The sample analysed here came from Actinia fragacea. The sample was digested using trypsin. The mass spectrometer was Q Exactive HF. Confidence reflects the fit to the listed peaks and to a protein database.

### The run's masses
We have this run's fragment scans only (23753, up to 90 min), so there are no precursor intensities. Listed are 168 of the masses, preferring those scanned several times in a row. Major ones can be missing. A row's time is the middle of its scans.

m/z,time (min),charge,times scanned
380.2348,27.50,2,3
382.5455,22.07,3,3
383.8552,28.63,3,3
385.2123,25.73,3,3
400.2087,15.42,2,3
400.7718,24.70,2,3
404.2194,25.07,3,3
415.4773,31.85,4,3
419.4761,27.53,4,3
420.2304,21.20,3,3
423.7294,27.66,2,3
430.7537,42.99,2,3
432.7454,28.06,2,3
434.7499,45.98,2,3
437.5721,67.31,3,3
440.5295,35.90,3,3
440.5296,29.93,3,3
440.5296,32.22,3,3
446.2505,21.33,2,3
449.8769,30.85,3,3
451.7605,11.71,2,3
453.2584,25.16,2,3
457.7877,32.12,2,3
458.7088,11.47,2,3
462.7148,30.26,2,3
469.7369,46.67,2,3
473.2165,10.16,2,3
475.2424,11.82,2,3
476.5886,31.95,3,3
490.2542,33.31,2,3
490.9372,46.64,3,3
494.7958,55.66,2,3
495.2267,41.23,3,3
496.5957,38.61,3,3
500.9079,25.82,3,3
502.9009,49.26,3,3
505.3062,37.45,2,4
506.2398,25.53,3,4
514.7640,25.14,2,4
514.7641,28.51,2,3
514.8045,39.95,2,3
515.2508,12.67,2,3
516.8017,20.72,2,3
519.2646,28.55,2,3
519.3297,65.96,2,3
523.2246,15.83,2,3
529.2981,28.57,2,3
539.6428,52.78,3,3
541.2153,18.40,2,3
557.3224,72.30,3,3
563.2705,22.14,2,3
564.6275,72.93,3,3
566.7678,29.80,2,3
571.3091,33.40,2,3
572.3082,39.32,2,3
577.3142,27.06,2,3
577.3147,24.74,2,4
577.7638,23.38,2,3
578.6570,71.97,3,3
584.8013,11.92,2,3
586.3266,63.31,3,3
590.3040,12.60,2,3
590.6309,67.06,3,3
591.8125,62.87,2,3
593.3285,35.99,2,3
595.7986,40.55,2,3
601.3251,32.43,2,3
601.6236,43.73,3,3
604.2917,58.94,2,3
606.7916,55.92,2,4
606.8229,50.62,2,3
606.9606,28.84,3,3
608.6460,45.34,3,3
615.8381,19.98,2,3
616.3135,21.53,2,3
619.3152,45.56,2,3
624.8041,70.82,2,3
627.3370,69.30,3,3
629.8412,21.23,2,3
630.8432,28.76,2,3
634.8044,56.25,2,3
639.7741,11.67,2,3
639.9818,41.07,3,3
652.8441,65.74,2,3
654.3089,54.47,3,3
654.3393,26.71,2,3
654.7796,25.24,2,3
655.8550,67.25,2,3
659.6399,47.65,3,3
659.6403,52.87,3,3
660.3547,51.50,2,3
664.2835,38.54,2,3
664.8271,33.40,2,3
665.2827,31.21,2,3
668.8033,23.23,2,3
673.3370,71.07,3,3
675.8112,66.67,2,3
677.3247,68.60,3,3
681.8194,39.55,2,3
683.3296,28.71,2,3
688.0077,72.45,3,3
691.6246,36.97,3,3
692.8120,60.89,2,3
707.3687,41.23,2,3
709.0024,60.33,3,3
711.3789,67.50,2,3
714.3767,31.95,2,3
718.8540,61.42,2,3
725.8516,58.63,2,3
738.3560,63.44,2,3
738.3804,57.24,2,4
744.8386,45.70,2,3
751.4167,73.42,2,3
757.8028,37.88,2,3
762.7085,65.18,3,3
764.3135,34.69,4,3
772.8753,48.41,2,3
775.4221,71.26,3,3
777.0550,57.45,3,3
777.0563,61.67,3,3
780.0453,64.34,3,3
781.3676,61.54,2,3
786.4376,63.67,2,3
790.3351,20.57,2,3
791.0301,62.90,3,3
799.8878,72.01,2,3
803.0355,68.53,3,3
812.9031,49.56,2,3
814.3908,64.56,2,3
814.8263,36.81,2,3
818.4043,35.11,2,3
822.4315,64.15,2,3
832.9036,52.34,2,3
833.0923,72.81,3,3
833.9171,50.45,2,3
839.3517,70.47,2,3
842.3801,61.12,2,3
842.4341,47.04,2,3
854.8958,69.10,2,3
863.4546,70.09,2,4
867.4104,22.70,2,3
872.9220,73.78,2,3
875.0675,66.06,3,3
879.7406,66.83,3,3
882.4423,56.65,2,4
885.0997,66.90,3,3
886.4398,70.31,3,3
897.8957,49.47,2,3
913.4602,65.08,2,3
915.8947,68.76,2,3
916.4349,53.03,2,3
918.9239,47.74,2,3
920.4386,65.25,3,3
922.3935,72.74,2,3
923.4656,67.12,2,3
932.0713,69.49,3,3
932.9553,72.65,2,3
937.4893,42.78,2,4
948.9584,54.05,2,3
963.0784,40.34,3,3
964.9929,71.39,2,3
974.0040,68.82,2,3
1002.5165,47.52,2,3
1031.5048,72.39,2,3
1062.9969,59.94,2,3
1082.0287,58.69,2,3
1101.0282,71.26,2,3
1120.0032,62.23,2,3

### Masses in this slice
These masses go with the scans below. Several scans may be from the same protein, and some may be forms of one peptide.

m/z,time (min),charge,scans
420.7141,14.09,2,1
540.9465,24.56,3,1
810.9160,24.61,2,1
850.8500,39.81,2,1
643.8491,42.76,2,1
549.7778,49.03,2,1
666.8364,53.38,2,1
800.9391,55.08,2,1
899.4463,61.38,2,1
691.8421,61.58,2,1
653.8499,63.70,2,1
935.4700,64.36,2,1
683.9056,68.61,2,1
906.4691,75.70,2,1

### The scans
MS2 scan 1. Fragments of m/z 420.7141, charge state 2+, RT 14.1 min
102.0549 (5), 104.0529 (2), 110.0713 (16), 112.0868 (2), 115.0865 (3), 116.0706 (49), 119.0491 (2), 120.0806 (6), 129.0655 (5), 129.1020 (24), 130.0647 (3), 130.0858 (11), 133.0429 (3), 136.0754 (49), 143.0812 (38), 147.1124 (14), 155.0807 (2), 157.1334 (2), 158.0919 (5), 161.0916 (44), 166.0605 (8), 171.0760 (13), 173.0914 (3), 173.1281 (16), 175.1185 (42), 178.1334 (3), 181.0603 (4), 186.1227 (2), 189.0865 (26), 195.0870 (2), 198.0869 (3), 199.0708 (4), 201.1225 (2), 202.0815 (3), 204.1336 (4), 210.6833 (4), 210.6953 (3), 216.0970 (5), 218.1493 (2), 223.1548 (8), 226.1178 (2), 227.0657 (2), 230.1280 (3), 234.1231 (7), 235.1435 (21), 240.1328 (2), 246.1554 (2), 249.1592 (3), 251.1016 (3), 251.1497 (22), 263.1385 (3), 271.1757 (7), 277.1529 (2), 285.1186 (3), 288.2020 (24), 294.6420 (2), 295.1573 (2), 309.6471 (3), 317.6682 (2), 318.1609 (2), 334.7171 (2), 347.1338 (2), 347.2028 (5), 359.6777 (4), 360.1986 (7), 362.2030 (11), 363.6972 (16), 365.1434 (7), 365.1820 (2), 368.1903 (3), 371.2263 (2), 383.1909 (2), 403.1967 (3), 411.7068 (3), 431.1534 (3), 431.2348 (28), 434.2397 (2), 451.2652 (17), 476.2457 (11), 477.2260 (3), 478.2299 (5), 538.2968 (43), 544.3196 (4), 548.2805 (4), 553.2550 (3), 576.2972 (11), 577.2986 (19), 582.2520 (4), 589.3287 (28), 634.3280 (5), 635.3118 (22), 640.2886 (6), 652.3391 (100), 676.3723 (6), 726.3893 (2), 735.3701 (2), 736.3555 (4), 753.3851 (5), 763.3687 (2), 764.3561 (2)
Proposed peptide: STNSYIR 99%
Ion assignments: 652.3391 -> y5+, 136.0754 -> imm(Y), 161.0916 -> a2+, 538.2968 -> y4+, 175.1185 -> y1+, 189.0865 -> b2+, 288.2020 -> y2+, 635.3118 -> y5-NH3+, 451.2652 -> y3+, 171.0760 -> b2-H2O+, 365.1434 -> NSY internal, 271.1757 -> y2-NH3+, 634.3280 -> y5-H2O+, 158.0919 -> y1-NH3+, 753.3851 -> y6+, 216.0970 -> TN internal, 478.2299 -> NSYI internal, 736.3555 -> y6-NH3+, 249.1592 -> YI-CO internal, 251.1016 -> SY internal, 368.1903 -> y6-H2O++, 198.0869 -> TN-H2O internal, 285.1186 -> b3-H2O+, 411.7068 -> parent-H2O++, 202.0815 -> NS internal, 735.3701 -> y6-H2O+, 317.6682 -> y5-H2O++, 318.1609 -> y5-NH3++, 434.2397 -> y3-NH3+, 112.0868 -> imm(R-NH3), 347.1338 -> NSY-H2O internal, 277.1529 -> YI internal

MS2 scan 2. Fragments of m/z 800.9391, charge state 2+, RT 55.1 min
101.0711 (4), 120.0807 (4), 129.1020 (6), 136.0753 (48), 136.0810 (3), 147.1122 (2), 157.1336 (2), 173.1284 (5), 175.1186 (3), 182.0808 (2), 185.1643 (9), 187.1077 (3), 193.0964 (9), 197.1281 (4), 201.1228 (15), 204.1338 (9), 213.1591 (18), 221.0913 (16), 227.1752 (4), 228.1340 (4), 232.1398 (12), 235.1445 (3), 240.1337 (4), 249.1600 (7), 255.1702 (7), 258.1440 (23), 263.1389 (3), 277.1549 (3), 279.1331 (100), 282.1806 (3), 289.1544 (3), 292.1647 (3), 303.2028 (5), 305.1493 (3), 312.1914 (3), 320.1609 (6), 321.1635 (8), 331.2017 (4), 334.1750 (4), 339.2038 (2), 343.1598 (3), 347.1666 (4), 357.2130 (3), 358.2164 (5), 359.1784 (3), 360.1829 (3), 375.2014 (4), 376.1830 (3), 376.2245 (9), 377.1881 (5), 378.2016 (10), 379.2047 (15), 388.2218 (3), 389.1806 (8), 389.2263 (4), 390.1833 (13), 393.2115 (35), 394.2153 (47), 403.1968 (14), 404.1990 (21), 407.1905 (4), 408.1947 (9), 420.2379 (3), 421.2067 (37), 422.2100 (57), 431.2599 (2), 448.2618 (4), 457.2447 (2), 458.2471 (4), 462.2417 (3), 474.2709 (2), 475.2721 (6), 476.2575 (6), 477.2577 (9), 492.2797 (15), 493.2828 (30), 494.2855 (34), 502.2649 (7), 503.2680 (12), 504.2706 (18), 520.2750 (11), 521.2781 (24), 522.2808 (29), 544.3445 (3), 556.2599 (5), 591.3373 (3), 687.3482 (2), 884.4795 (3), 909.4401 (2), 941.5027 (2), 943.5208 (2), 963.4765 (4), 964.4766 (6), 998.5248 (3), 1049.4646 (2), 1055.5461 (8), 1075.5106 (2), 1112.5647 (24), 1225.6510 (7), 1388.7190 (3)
Proposed peptide: VLYLGGGGPDQLQVGK 99%
Ion assignments: 136.0753 -> imm(Y), 1112.5647 -> y12+, 213.1591 -> b2+, 185.1643 -> a2+, 204.1338 -> y2+, 376.2245 -> b3+, 1055.5461 -> y11+, 1225.6510 -> y13+, 129.1020 -> y1-H2O+, 303.2028 -> y3+, 101.0711 -> imm(Q), 884.4795 -> y8+, 544.3445 -> y5+, 1388.7190 -> y14+, 187.1077 -> y2-NH3+, 998.5248 -> y10+, 147.1122 -> y1+, 941.5027 -> y9+, 431.2599 -> y4+

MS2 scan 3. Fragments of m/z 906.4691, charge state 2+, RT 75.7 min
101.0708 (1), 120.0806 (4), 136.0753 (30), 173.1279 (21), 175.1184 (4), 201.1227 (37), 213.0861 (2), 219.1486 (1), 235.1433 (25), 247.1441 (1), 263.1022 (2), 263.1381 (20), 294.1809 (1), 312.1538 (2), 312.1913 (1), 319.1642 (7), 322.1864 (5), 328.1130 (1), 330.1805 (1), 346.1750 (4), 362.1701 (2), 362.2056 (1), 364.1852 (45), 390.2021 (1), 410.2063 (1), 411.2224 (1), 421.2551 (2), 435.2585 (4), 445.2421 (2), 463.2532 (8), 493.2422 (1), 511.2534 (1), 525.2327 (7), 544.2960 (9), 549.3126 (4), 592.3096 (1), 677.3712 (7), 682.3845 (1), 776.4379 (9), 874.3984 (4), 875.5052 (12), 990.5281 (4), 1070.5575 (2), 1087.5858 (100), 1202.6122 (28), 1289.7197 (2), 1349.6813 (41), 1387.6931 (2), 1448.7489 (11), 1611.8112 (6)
Proposed peptide: TVYVFDPDVVQQVFR 99%
Ion assignments: 1087.5858 -> y9+, 364.1852 -> b3+, 1349.6813 -> y11+, 201.1227 -> b2+, 136.0753 -> imm(Y), 1202.6122 -> y10+, 235.1433 -> VY-CO internal, 173.1279 -> a2+, 263.1381 -> VY internal, 875.5052 -> y7+, 1448.7489 -> y12+, 544.2960 -> y9++, 776.4379 -> y6+, 463.2532 -> b4+, 677.3712 -> y5+, 525.2327 -> YVFD internal, 1611.8112 -> y13+, 322.1864 -> y2+, 435.2585 -> a4+, 120.0806 -> imm(F), 549.3126 -> y4+, 175.1184 -> y1+, 346.1750 -> b3-H2O+, 990.5281 -> y8+, 421.2551 -> y3+, 362.1701 -> VFD internal, 1070.5575 -> y9-NH3+, 445.2421 -> b4-H2O+, 213.0861 -> DP internal, 312.1538 -> PDV internal, 263.1022 -> FD internal, 592.3096 -> b5-H2O+, 362.2056 -> VYV internal, 410.2063 -> YVF internal, 219.1486 -> VF-CO internal, 411.2224 -> PDVV internal, 328.1130 -> DPD internal, 247.1441 -> VF internal, 101.0708 -> imm(Q)

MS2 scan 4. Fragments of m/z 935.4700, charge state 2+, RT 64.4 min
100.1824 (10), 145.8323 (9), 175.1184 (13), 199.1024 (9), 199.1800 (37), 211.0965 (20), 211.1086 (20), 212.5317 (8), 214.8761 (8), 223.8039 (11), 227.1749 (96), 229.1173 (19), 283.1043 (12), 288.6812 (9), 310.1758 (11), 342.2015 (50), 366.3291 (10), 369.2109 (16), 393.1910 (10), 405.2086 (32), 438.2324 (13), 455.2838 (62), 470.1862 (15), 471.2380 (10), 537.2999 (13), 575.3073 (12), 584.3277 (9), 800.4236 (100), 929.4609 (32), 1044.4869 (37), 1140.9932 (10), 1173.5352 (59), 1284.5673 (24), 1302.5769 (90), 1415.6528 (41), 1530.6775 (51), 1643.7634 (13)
Proposed peptide: LLIDIEEDEPQGITER 90%
Ion assignments: 800.4236 -> y7+, 227.1749 -> b2+, 1302.5769 -> y11+, 455.2838 -> b4+, 1173.5352 -> y10+, 1530.6775 -> y13+, 342.2015 -> LID internal, 1415.6528 -> y12+, 199.1800 -> a2+, 1044.4869 -> y9+, 929.4609 -> y8+, 405.2086 -> y3+, 1284.5673 -> y11-H2O+, 229.1173 -> ID internal, 470.1862 -> DEPQ internal, 175.1184 -> y1+, 1643.7634 -> y14+, 575.3073 -> y5+

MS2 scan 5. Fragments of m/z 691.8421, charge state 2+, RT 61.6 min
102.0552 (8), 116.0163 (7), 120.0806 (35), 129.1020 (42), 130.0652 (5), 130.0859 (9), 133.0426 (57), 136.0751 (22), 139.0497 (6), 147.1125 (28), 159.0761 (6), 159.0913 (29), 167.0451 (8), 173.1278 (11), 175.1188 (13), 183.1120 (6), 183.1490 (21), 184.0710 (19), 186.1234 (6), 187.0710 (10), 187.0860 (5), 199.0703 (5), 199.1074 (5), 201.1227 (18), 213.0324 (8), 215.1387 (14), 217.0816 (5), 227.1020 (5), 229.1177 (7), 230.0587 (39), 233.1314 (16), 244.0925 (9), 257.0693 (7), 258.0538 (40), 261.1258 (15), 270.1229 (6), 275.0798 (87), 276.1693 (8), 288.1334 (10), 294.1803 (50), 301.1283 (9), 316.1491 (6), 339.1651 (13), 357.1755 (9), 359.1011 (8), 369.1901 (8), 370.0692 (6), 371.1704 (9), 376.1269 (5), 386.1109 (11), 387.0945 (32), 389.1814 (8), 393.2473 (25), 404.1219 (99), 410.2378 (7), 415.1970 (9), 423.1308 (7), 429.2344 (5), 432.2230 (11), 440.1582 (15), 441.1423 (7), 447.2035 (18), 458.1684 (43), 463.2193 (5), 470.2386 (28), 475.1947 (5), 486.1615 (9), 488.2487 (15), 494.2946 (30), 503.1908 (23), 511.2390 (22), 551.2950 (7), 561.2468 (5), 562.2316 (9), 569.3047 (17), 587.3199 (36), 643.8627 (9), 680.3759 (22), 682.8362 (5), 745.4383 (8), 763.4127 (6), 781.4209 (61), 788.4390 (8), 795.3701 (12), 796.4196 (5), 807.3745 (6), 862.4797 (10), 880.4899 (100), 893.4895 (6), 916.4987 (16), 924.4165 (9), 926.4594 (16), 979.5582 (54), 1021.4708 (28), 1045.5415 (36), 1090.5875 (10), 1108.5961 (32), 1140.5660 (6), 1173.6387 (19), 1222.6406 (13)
Proposed peptide: C(cam)NEVVTWTVFK 99%
Ion assignments: 880.4899 -> y7+, 404.1219 -> b3+, 275.0798 -> b2+, 781.4209 -> y6+, 133.0426 -> a1+, 979.5582 -> y8+, 294.1803 -> y2+, 129.1020 -> y1-H2O+, 258.0538 -> b2-NH3+, 120.0806 -> imm(F), 387.0945 -> b3-NH3+, 1108.5961 -> y9+, 494.2946 -> y4+, 159.0913 -> imm(W), 147.1125 -> y1+, 393.2473 -> y3+, 503.1908 -> b4+, 680.3759 -> y5+, 201.1227 -> VT internal, 488.2487 -> VTWT internal, 1222.6406 -> y10+, 386.1109 -> b3-H2O+, 173.1278 -> VT-CO internal, 288.1334 -> TW internal, 1090.5875 -> y9-H2O+, 862.4797 -> y7-H2O+, 244.0925 -> NE internal, 371.1704 -> TWT-H2O internal, 486.1615 -> b4-NH3+, 130.0859 -> y1-NH3+, 102.0552 -> imm(E), 389.1814 -> TWT internal, 276.1693 -> y2-H2O+, 229.1177 -> EV internal, 257.0693 -> b2-H2O+, 183.1120 -> VT-H2O internal, 270.1229 -> TW-H2O internal, 763.4127 -> y6-H2O+, 429.2344 -> EVVT internal, 376.1269 -> a3+, 682.8362 -> parent-H2O++, 475.1947 -> a4+

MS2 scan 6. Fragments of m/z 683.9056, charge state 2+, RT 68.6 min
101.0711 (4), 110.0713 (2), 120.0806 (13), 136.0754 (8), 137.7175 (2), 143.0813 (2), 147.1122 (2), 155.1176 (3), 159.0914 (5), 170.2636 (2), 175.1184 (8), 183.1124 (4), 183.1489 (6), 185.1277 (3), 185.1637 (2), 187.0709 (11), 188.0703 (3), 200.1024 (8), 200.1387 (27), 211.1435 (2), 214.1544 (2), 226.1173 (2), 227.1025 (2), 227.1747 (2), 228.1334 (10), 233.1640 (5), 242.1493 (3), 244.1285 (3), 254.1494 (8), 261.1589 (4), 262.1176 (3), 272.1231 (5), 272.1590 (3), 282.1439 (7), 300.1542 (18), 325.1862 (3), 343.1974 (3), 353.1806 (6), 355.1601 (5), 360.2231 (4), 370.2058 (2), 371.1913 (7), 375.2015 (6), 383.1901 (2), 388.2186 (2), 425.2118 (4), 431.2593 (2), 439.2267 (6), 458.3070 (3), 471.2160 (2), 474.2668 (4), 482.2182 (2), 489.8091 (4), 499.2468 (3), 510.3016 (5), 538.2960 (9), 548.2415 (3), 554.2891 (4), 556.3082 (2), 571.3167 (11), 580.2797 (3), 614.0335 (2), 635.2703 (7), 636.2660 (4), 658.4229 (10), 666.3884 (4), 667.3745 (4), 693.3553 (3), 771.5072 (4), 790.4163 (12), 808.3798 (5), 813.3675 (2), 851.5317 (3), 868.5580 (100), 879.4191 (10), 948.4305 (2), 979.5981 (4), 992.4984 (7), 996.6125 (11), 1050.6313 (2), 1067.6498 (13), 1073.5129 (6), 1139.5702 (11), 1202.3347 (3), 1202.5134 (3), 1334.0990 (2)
Proposed peptide: EGIAQPISLGLLR 99%
Ion assignments: 868.5580 -> y8+, 300.1542 -> b3+, 1067.6498 -> y10+, 996.6125 -> y9+, 187.0709 -> b2+, 658.4229 -> y6+, 200.1024 -> AQ internal, 175.1184 -> y1+, 282.1439 -> b3-H2O+, 371.1913 -> b4+, 353.1806 -> b4-H2O+, 183.1489 -> PI-CO internal, 489.8091 -> y9-H2O++, 101.0711 -> imm(Q), 979.5981 -> y9-NH3+, 771.5072 -> y7+, 458.3070 -> y4+, 272.1590 -> a3+, 242.1493 -> GIA internal, 499.2468 -> b5+, 343.1974 -> a4+, 185.1277 -> IA internal, 851.5317 -> y8-NH3+, 1050.6313 -> y10-NH3+, 227.1747 -> LL internal, 211.1435 -> PI internal, 370.2058 -> GIAQ internal, 226.1173 -> QP internal, 482.2182 -> b5-NH3+

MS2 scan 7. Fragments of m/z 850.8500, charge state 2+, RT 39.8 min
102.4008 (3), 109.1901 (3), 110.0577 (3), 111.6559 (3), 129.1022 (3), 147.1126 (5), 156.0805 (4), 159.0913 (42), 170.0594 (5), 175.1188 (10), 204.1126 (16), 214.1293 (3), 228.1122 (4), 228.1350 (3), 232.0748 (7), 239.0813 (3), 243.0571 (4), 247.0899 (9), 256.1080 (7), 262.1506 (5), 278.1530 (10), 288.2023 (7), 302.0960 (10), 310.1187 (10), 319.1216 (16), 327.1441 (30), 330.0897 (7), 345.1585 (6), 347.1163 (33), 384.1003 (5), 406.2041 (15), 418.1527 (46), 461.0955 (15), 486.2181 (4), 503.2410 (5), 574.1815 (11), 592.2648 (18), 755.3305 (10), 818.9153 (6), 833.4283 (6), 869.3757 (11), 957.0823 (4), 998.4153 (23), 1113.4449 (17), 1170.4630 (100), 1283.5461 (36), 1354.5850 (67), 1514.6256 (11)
Proposed peptide: WC(cam)AIGDENYGEGSSR 99%
Ion assignments: 1170.4630 -> y11+, 1354.5850 -> y13+, 418.1527 -> b3+, 159.0913 -> imm(W), 1283.5461 -> y12+, 347.1163 -> b2+, 998.4153 -> y9+, 592.2648 -> y6+, 1113.4449 -> y10+, 319.1216 -> a2+, 406.2041 -> y4+, 869.3757 -> y8+, 1514.6256 -> y14+, 302.0960 -> GDE internal, 175.1188 -> y1+, 755.3305 -> y7+, 232.0748 -> C(cam)A internal, 345.1585 -> C(cam)AI internal, 262.1506 -> y2+

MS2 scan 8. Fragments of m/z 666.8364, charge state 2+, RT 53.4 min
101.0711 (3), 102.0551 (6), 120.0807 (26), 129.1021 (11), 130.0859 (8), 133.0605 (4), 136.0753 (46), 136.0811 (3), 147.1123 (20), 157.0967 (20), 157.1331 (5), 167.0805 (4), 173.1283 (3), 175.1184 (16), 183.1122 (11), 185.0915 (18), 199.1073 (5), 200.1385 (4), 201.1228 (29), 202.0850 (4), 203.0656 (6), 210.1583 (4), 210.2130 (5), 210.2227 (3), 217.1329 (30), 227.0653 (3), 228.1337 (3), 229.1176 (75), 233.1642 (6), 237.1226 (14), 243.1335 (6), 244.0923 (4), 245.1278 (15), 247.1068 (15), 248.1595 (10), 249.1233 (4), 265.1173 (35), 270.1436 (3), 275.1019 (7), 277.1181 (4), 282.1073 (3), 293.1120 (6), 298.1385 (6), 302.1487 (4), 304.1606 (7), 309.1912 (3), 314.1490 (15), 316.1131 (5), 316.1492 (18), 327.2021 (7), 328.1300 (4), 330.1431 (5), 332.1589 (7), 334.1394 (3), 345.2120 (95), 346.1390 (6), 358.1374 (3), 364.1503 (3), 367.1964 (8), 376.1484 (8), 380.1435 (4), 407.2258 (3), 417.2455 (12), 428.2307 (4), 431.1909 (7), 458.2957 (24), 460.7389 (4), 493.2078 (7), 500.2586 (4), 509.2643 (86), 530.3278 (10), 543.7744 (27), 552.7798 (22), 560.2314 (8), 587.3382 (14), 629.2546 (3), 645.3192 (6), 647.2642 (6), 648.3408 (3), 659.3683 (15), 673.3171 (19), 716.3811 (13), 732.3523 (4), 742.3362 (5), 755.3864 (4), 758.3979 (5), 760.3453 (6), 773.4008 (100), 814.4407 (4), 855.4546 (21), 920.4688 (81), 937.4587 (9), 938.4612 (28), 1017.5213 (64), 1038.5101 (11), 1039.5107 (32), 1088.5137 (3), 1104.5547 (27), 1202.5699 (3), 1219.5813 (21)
Proposed peptide: not identified

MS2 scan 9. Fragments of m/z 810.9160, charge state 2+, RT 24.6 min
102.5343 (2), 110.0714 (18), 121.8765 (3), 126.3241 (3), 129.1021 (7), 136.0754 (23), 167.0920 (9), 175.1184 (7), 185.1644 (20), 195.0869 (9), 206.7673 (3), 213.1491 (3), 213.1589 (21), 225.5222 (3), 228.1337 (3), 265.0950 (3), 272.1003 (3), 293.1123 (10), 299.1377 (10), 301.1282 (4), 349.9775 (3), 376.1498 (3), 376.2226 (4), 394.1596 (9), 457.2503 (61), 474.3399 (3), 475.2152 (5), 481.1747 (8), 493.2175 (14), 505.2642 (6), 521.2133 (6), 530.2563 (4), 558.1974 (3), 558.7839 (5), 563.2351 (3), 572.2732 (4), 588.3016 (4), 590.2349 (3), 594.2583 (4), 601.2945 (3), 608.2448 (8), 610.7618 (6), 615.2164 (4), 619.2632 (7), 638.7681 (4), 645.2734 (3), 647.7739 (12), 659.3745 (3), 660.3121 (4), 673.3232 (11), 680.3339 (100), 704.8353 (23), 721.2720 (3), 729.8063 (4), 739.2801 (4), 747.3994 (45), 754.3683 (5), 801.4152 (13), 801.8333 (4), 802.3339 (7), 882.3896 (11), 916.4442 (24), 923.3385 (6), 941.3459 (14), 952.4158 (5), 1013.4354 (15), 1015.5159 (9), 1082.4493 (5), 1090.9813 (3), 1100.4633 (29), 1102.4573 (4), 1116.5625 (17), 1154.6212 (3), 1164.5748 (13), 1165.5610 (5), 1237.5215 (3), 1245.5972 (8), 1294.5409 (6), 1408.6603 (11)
Proposed peptide: IVYETVDKTDPNAR 99%
Ion assignments: 457.2503 -> y4+, 916.4442 -> y8+, 704.8353 -> y12++, 136.0754 -> imm(Y), 213.1589 -> b2+, 185.1644 -> a2+, 1116.5625 -> y10+, 1164.5748 -> b10+, 801.4152 -> y7+, 1408.6603 -> y12+, 673.3232 -> y6+, 1015.5159 -> y9+, 394.1596 -> YET internal, 1245.5972 -> y11+, 175.1184 -> y1+, 505.2642 -> b4+, 558.7839 -> y10++, 754.3683 -> y13++, 376.2226 -> b3+, 588.3016 -> b5-H2O+, 572.2732 -> y5+, 376.1498 -> YET-H2O internal

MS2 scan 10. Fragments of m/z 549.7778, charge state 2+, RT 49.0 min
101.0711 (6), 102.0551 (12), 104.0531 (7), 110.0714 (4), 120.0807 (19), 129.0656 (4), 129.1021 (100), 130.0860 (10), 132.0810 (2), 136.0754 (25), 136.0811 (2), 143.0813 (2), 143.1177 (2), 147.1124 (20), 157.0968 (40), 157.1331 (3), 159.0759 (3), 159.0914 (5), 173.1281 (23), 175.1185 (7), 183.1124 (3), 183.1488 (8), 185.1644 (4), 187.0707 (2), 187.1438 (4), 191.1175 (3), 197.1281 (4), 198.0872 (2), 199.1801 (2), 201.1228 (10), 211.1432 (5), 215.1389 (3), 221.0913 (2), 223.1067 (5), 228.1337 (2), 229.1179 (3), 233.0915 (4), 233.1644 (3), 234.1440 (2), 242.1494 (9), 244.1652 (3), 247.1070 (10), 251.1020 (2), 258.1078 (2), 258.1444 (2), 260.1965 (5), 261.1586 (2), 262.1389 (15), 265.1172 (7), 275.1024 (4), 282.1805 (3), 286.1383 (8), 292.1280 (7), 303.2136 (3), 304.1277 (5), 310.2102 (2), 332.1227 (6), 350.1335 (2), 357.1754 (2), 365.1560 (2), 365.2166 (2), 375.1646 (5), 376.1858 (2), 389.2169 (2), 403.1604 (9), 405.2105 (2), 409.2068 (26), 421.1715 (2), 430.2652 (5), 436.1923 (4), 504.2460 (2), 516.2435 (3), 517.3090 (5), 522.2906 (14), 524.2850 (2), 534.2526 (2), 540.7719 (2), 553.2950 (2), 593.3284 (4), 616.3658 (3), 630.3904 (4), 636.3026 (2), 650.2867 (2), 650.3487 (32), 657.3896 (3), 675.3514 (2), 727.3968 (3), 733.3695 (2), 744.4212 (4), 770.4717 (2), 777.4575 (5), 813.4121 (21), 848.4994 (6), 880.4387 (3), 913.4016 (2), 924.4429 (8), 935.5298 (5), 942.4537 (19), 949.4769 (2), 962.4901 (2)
Proposed peptide: GVEYGALFDK 99%
Ion assignments: 129.1021 -> a2+, 157.0968 -> b2+, 650.3487 -> y6+, 409.2068 -> y3+, 136.0754 -> imm(Y), 813.4121 -> y7+, 147.1124 -> y1+, 120.0807 -> imm(F), 942.4537 -> y8+, 262.1389 -> y2+, 522.2906 -> y4+, 102.0551 -> imm(E), 130.0860 -> y1-NH3+, 201.1228 -> VE-CO internal, 242.1494 -> GAL internal, 924.4429 -> y8-H2O+, 286.1383 -> b3+, 292.1280 -> YGA internal, 332.1227 -> EYG-H2O internal, 101.0711 -> GA-CO internal, 593.3284 -> y5+, 129.0656 -> GA internal, 233.1644 -> LF-CO internal, 229.1179 -> VE internal, 261.1586 -> LF internal, 376.1858 -> LFD internal, 350.1335 -> EYG internal, 405.2105 -> YGAL internal, 258.1444 -> a3+, 421.1715 -> EYGA internal, 540.7719 -> parent-H2O++, 389.2169 -> GALF internal, 221.0913 -> YG internal

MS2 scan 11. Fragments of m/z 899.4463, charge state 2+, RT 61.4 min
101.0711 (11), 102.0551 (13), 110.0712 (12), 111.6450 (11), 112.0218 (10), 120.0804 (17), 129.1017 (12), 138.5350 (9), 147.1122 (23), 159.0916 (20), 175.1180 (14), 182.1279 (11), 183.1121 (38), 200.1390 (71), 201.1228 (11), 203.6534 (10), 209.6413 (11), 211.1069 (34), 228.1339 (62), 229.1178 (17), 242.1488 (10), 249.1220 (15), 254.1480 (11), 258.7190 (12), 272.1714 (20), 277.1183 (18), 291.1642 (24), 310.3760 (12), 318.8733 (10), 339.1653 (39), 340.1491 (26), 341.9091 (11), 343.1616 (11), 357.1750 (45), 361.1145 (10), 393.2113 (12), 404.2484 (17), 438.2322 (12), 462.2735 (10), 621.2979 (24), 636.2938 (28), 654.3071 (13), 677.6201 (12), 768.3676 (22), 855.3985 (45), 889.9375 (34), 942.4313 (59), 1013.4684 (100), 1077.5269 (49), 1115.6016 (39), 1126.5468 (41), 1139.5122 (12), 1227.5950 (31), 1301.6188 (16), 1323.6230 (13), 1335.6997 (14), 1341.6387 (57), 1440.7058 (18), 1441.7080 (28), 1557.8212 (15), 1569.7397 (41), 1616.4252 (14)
Proposed peptide: QVEVNTIASSFGC(cam)LGSK at M+1 99%
Ion assignments: 1013.4684 -> y10+, 200.1390 -> a2+, 228.1339 -> b2+, 942.4313 -> y9+, 1341.6387 -> y13+, 357.1750 -> b3+, 855.3985 -> y8+, 1569.7397 -> y15+, 1126.5468 -> y11+, 339.1653 -> b3-H2O+, 211.1069 -> b2-NH3+, 889.9375 -> parent-H2O++, 1227.5950 -> y12+, 1441.7080 -> y14+ 13C, 340.1491 -> b3-NH3+, 291.1642 -> y3+, 621.2979 -> y6+, 147.1122 -> y1+, 768.3676 -> y7+, 1440.7058 -> y14+, 120.0804 -> imm(F), 229.1178 -> VE internal, 404.2484 -> y4+, 1323.6230 -> y13-H2O+, 654.3071 -> b6-NH3+, 102.0551 -> imm(E), 438.2322 -> b4-H2O+, 129.1017 -> y1-H2O+, 101.0711 -> a1+, 201.1228 -> VE-CO internal, 343.1616 -> EVN internal

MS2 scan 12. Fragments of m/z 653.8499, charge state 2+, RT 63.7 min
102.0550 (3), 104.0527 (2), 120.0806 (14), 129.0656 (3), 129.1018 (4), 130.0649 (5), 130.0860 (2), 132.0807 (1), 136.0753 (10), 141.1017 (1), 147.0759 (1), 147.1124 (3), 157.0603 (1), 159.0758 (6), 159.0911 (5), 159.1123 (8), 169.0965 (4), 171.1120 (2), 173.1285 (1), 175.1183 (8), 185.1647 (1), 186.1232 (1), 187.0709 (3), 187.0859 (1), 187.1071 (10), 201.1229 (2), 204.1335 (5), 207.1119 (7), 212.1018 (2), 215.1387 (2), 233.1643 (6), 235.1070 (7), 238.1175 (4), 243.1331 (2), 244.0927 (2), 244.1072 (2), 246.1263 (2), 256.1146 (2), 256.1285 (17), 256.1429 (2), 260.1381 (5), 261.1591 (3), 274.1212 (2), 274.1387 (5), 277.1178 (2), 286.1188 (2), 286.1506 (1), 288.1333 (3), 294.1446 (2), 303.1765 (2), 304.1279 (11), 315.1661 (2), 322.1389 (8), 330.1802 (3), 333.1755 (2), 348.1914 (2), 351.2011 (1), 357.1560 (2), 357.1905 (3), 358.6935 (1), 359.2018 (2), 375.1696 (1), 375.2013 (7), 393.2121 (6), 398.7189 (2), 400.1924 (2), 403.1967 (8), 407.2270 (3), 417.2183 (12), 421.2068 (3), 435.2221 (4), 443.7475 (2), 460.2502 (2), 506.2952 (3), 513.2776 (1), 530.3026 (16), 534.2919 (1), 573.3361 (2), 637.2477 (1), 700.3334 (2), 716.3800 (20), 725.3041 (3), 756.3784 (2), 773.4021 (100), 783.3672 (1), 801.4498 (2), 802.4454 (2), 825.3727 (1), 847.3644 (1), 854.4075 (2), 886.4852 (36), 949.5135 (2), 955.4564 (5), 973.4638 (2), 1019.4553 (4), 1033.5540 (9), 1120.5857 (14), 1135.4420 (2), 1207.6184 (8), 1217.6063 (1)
Proposed peptide: VSSFIGWINQR 99%
Ion assignments: 773.4021 -> y6+, 886.4852 -> y7+, 716.3800 -> y5+, 256.1285 -> b3-H2O+, 530.3026 -> y4+, 1120.5857 -> y9+, 120.0806 -> imm(F), 417.2183 -> y3+, 304.1279 -> SSF-H2O internal, 187.1071 -> b2+, 1033.5540 -> y8+, 322.1389 -> SSF internal, 175.1183 -> y1+, 403.1967 -> b4-H2O+, 159.1123 -> a2+, 1207.6184 -> y10+, 207.1119 -> SF-CO internal, 235.1070 -> SF internal, 393.2121 -> a4+, 233.1643 -> FI-CO internal, 159.0911 -> imm(W), 274.1387 -> b3+, 169.0965 -> b2-H2O+, 435.2221 -> SSFI internal, 261.1591 -> FI internal, 357.1905 -> IGW internal, 421.2068 -> b4+, 506.2952 -> a5+, 330.1802 -> SFI-H2O internal, 303.1765 -> y2+, 244.1072 -> GW internal, 443.7475 -> y7++, 756.3784 -> y6-NH3+, 348.1914 -> SFI internal, 171.1120 -> IG internal, 400.1924 -> y3-NH3+, 513.2776 -> y4-NH3+, 286.1506 -> y2-NH3+, 534.2919 -> b5+, 358.6935 -> y5++

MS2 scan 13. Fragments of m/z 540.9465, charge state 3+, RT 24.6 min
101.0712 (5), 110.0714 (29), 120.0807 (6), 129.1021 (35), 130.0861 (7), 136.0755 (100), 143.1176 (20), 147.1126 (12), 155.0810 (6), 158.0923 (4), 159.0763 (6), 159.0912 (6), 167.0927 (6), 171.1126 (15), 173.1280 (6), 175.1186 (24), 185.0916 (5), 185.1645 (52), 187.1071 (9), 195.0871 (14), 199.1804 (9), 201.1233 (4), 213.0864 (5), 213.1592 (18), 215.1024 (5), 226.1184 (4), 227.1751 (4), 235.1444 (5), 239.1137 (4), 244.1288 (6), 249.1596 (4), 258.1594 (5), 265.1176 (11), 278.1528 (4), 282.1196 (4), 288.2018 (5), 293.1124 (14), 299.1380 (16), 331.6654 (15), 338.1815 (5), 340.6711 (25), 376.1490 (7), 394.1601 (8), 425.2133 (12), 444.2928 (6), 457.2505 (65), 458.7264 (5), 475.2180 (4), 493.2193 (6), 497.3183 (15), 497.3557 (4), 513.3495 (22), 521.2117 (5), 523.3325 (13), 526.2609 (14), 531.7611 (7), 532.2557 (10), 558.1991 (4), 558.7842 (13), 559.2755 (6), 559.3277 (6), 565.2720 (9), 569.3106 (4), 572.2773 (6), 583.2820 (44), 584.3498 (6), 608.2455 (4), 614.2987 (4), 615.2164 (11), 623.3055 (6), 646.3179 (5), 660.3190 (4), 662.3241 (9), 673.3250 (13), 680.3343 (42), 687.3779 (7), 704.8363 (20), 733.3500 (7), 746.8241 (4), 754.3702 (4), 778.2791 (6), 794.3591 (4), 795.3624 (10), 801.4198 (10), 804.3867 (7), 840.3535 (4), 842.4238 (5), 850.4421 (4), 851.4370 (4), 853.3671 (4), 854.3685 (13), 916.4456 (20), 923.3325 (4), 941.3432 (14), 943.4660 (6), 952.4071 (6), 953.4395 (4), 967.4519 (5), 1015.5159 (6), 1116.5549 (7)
The same neutral mass as scan 9, in a different charge state and at about the same time. Recurring here: scan 9's y6+, y7+, y8+, y9+, y10+, y10++, y12++ and y13++.
Proposed peptide: IVYETVDKTDPNAR 99%
Ion assignments: 136.0755 -> imm(Y), 457.2505 -> y4+, 185.1645 -> a2+, 175.1186 -> y1+, 704.8363 -> y12++, 916.4456 -> y8+, 213.1592 -> b2+, 673.3250 -> y6+, 558.7842 -> y10++, 801.4198 -> y7+, 394.1601 -> YET internal, 376.1490 -> YET-H2O internal, 1116.5549 -> y10+, 623.3055 -> y11++, 572.2773 -> y5+, 1015.5159 -> y9+, 458.7264 -> y8++, 754.3702 -> y13++, 614.2987 -> y11-H2O++, 158.0923 -> y1-NH3+

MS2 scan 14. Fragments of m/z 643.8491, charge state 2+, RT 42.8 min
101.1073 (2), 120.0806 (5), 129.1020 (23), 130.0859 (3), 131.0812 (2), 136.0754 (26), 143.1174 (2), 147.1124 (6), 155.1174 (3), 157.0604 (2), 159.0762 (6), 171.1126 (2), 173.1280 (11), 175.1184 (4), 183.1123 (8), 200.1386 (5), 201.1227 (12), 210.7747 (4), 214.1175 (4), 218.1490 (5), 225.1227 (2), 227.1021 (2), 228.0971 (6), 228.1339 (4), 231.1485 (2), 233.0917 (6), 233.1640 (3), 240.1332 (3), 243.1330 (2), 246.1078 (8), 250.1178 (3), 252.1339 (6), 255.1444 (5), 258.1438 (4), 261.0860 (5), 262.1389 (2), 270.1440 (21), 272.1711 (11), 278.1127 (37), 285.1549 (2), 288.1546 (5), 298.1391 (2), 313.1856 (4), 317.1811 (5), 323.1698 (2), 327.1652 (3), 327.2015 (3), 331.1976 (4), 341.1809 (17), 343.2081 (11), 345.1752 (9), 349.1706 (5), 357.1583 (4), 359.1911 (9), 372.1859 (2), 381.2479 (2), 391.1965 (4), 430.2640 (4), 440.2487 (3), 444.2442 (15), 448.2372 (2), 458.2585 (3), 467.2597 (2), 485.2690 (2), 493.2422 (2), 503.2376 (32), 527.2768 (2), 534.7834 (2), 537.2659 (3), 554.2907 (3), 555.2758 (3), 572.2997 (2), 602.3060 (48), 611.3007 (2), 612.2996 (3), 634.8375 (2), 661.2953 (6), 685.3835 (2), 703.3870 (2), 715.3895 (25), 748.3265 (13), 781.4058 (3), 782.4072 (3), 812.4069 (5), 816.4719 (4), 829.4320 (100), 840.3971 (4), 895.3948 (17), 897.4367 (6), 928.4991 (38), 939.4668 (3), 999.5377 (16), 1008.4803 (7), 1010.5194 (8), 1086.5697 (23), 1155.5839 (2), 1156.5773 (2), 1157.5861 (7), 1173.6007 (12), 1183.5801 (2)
Proposed peptide: LSSAVNLVC(cam)APR 99%
Ion assignments: 829.4320 -> y7+, 602.3060 -> y5+, 928.4991 -> y8+, 503.2376 -> y4+, 715.3895 -> y6+, 1086.5697 -> y10+, 270.1440 -> b3-H2O+, 341.1809 -> b4-H2O+, 999.5377 -> y9+, 1173.6007 -> y11+, 201.1227 -> b2+, 173.1280 -> a2+, 272.1711 -> y2+, 343.2081 -> y3+, 359.1911 -> b4+, 345.1752 -> SSAV internal, 246.1078 -> SSA internal, 183.1123 -> b2-H2O+, 228.0971 -> SSA-H2O internal, 159.0762 -> SA internal, 812.4069 -> y7-NH3+, 200.1386 -> NL-CO internal, 255.1444 -> y2-NH3+, 288.1546 -> b3+, 214.1175 -> VN internal, 430.2640 -> a5+, 258.1438 -> SAV internal, 228.1339 -> NL internal, 331.1976 -> a4+, 175.1184 -> y1+, 327.2015 -> VNL internal, 240.1332 -> SAV-H2O internal, 555.2758 -> b6-NH3+, 458.2585 -> b5+, 554.2907 -> b6-H2O+, 440.2487 -> b5-H2O+, 131.0812 -> SA-CO internal, 1156.5773 -> y11-NH3+, 572.2997 -> b6+, 372.1859 -> SAVN internal, 1155.5839 -> y11-H2O+, 285.1549 -> AVN internal, 143.1174 -> AV-CO internal, 685.3835 -> b7+, 634.8375 -> parent-H2O++, 534.7834 -> y10-H2O++, 171.1126 -> AV internal

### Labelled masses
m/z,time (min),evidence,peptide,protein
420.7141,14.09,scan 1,STNSYIR,AP-1 complex subunit gamma (A0A6P8HHK9)
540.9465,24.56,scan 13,IVYETVDKTDPNAR,Uncharacterized protein LOC116293369 (A0A6P8HJT9)
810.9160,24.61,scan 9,IVYETVDKTDPNAR,Uncharacterized protein LOC116293369 (A0A6P8HJT9)
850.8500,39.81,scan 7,WC(cam)AIGDENYGEGSSR,"Aconitate hydratase, mitochondrial (A0A6P8IWQ4)"
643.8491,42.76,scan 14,LSSAVNLVC(cam)APR,Chymotrypsinogen B-like (A0A6P8J8U4)
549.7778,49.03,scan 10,GVEYGALFDK,AP-1 complex subunit gamma (A0A6P8HHK9)
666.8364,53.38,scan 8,unlabelled,-
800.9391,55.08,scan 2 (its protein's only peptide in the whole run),VLYLGGGGPDQLQVGK,Uncharacterized protein LOC116299885 isoform X1 (A0A6P8IEN4) (rests on one peptide)
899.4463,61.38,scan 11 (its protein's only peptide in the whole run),QVEVNTIASSFGC(cam)LGSK at M+1,Glutathione synthetase (A0A6P8IJH5) (rests on one peptide)
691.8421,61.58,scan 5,C(cam)NEVVTWTVFK,Carbonic anhydrase (A0A6P8HPC0)
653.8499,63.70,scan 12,VSSFIGWINQR,Chymotrypsinogen B-like (A0A6P8J8U4)
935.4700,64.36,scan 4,LLIDIEEDEPQGITER,AP-1 complex subunit gamma (A0A6P8HHK9)
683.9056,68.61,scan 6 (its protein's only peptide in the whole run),EGIAQPISLGLLR,Glutathione synthetase (A0A6P8IJH5) (rests on one peptide)
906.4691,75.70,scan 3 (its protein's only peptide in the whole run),TVYVFDPDVVQQVFR,"Cholesterol side-chain cleavage enzyme, mitochondrial (A0A6P8I8V3) (rests on one peptide)"

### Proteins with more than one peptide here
- Scans 1, 4 and 10: 3 peptides of AP-1 complex subunit gamma (LOC116289305, A0A6P8HHK9, Actinia tenebrosa). These scans cover residues 148-154, 487-502 and 562-571 of its 836 residues.
- Scans 6 and 11: 2 peptides of Glutathione synthetase (LOC116301868, A0A6P8IJH5, Actinia tenebrosa). These scans cover residues 112-124 and 150-166 of its 486 residues.
- Scans 12 and 14: 2 peptides of Chymotrypsinogen B-like (LOC116307993, A0A6P8J8U4, Actinia tenebrosa). These scans cover residues 129-140 and 248-258 of its 260 residues.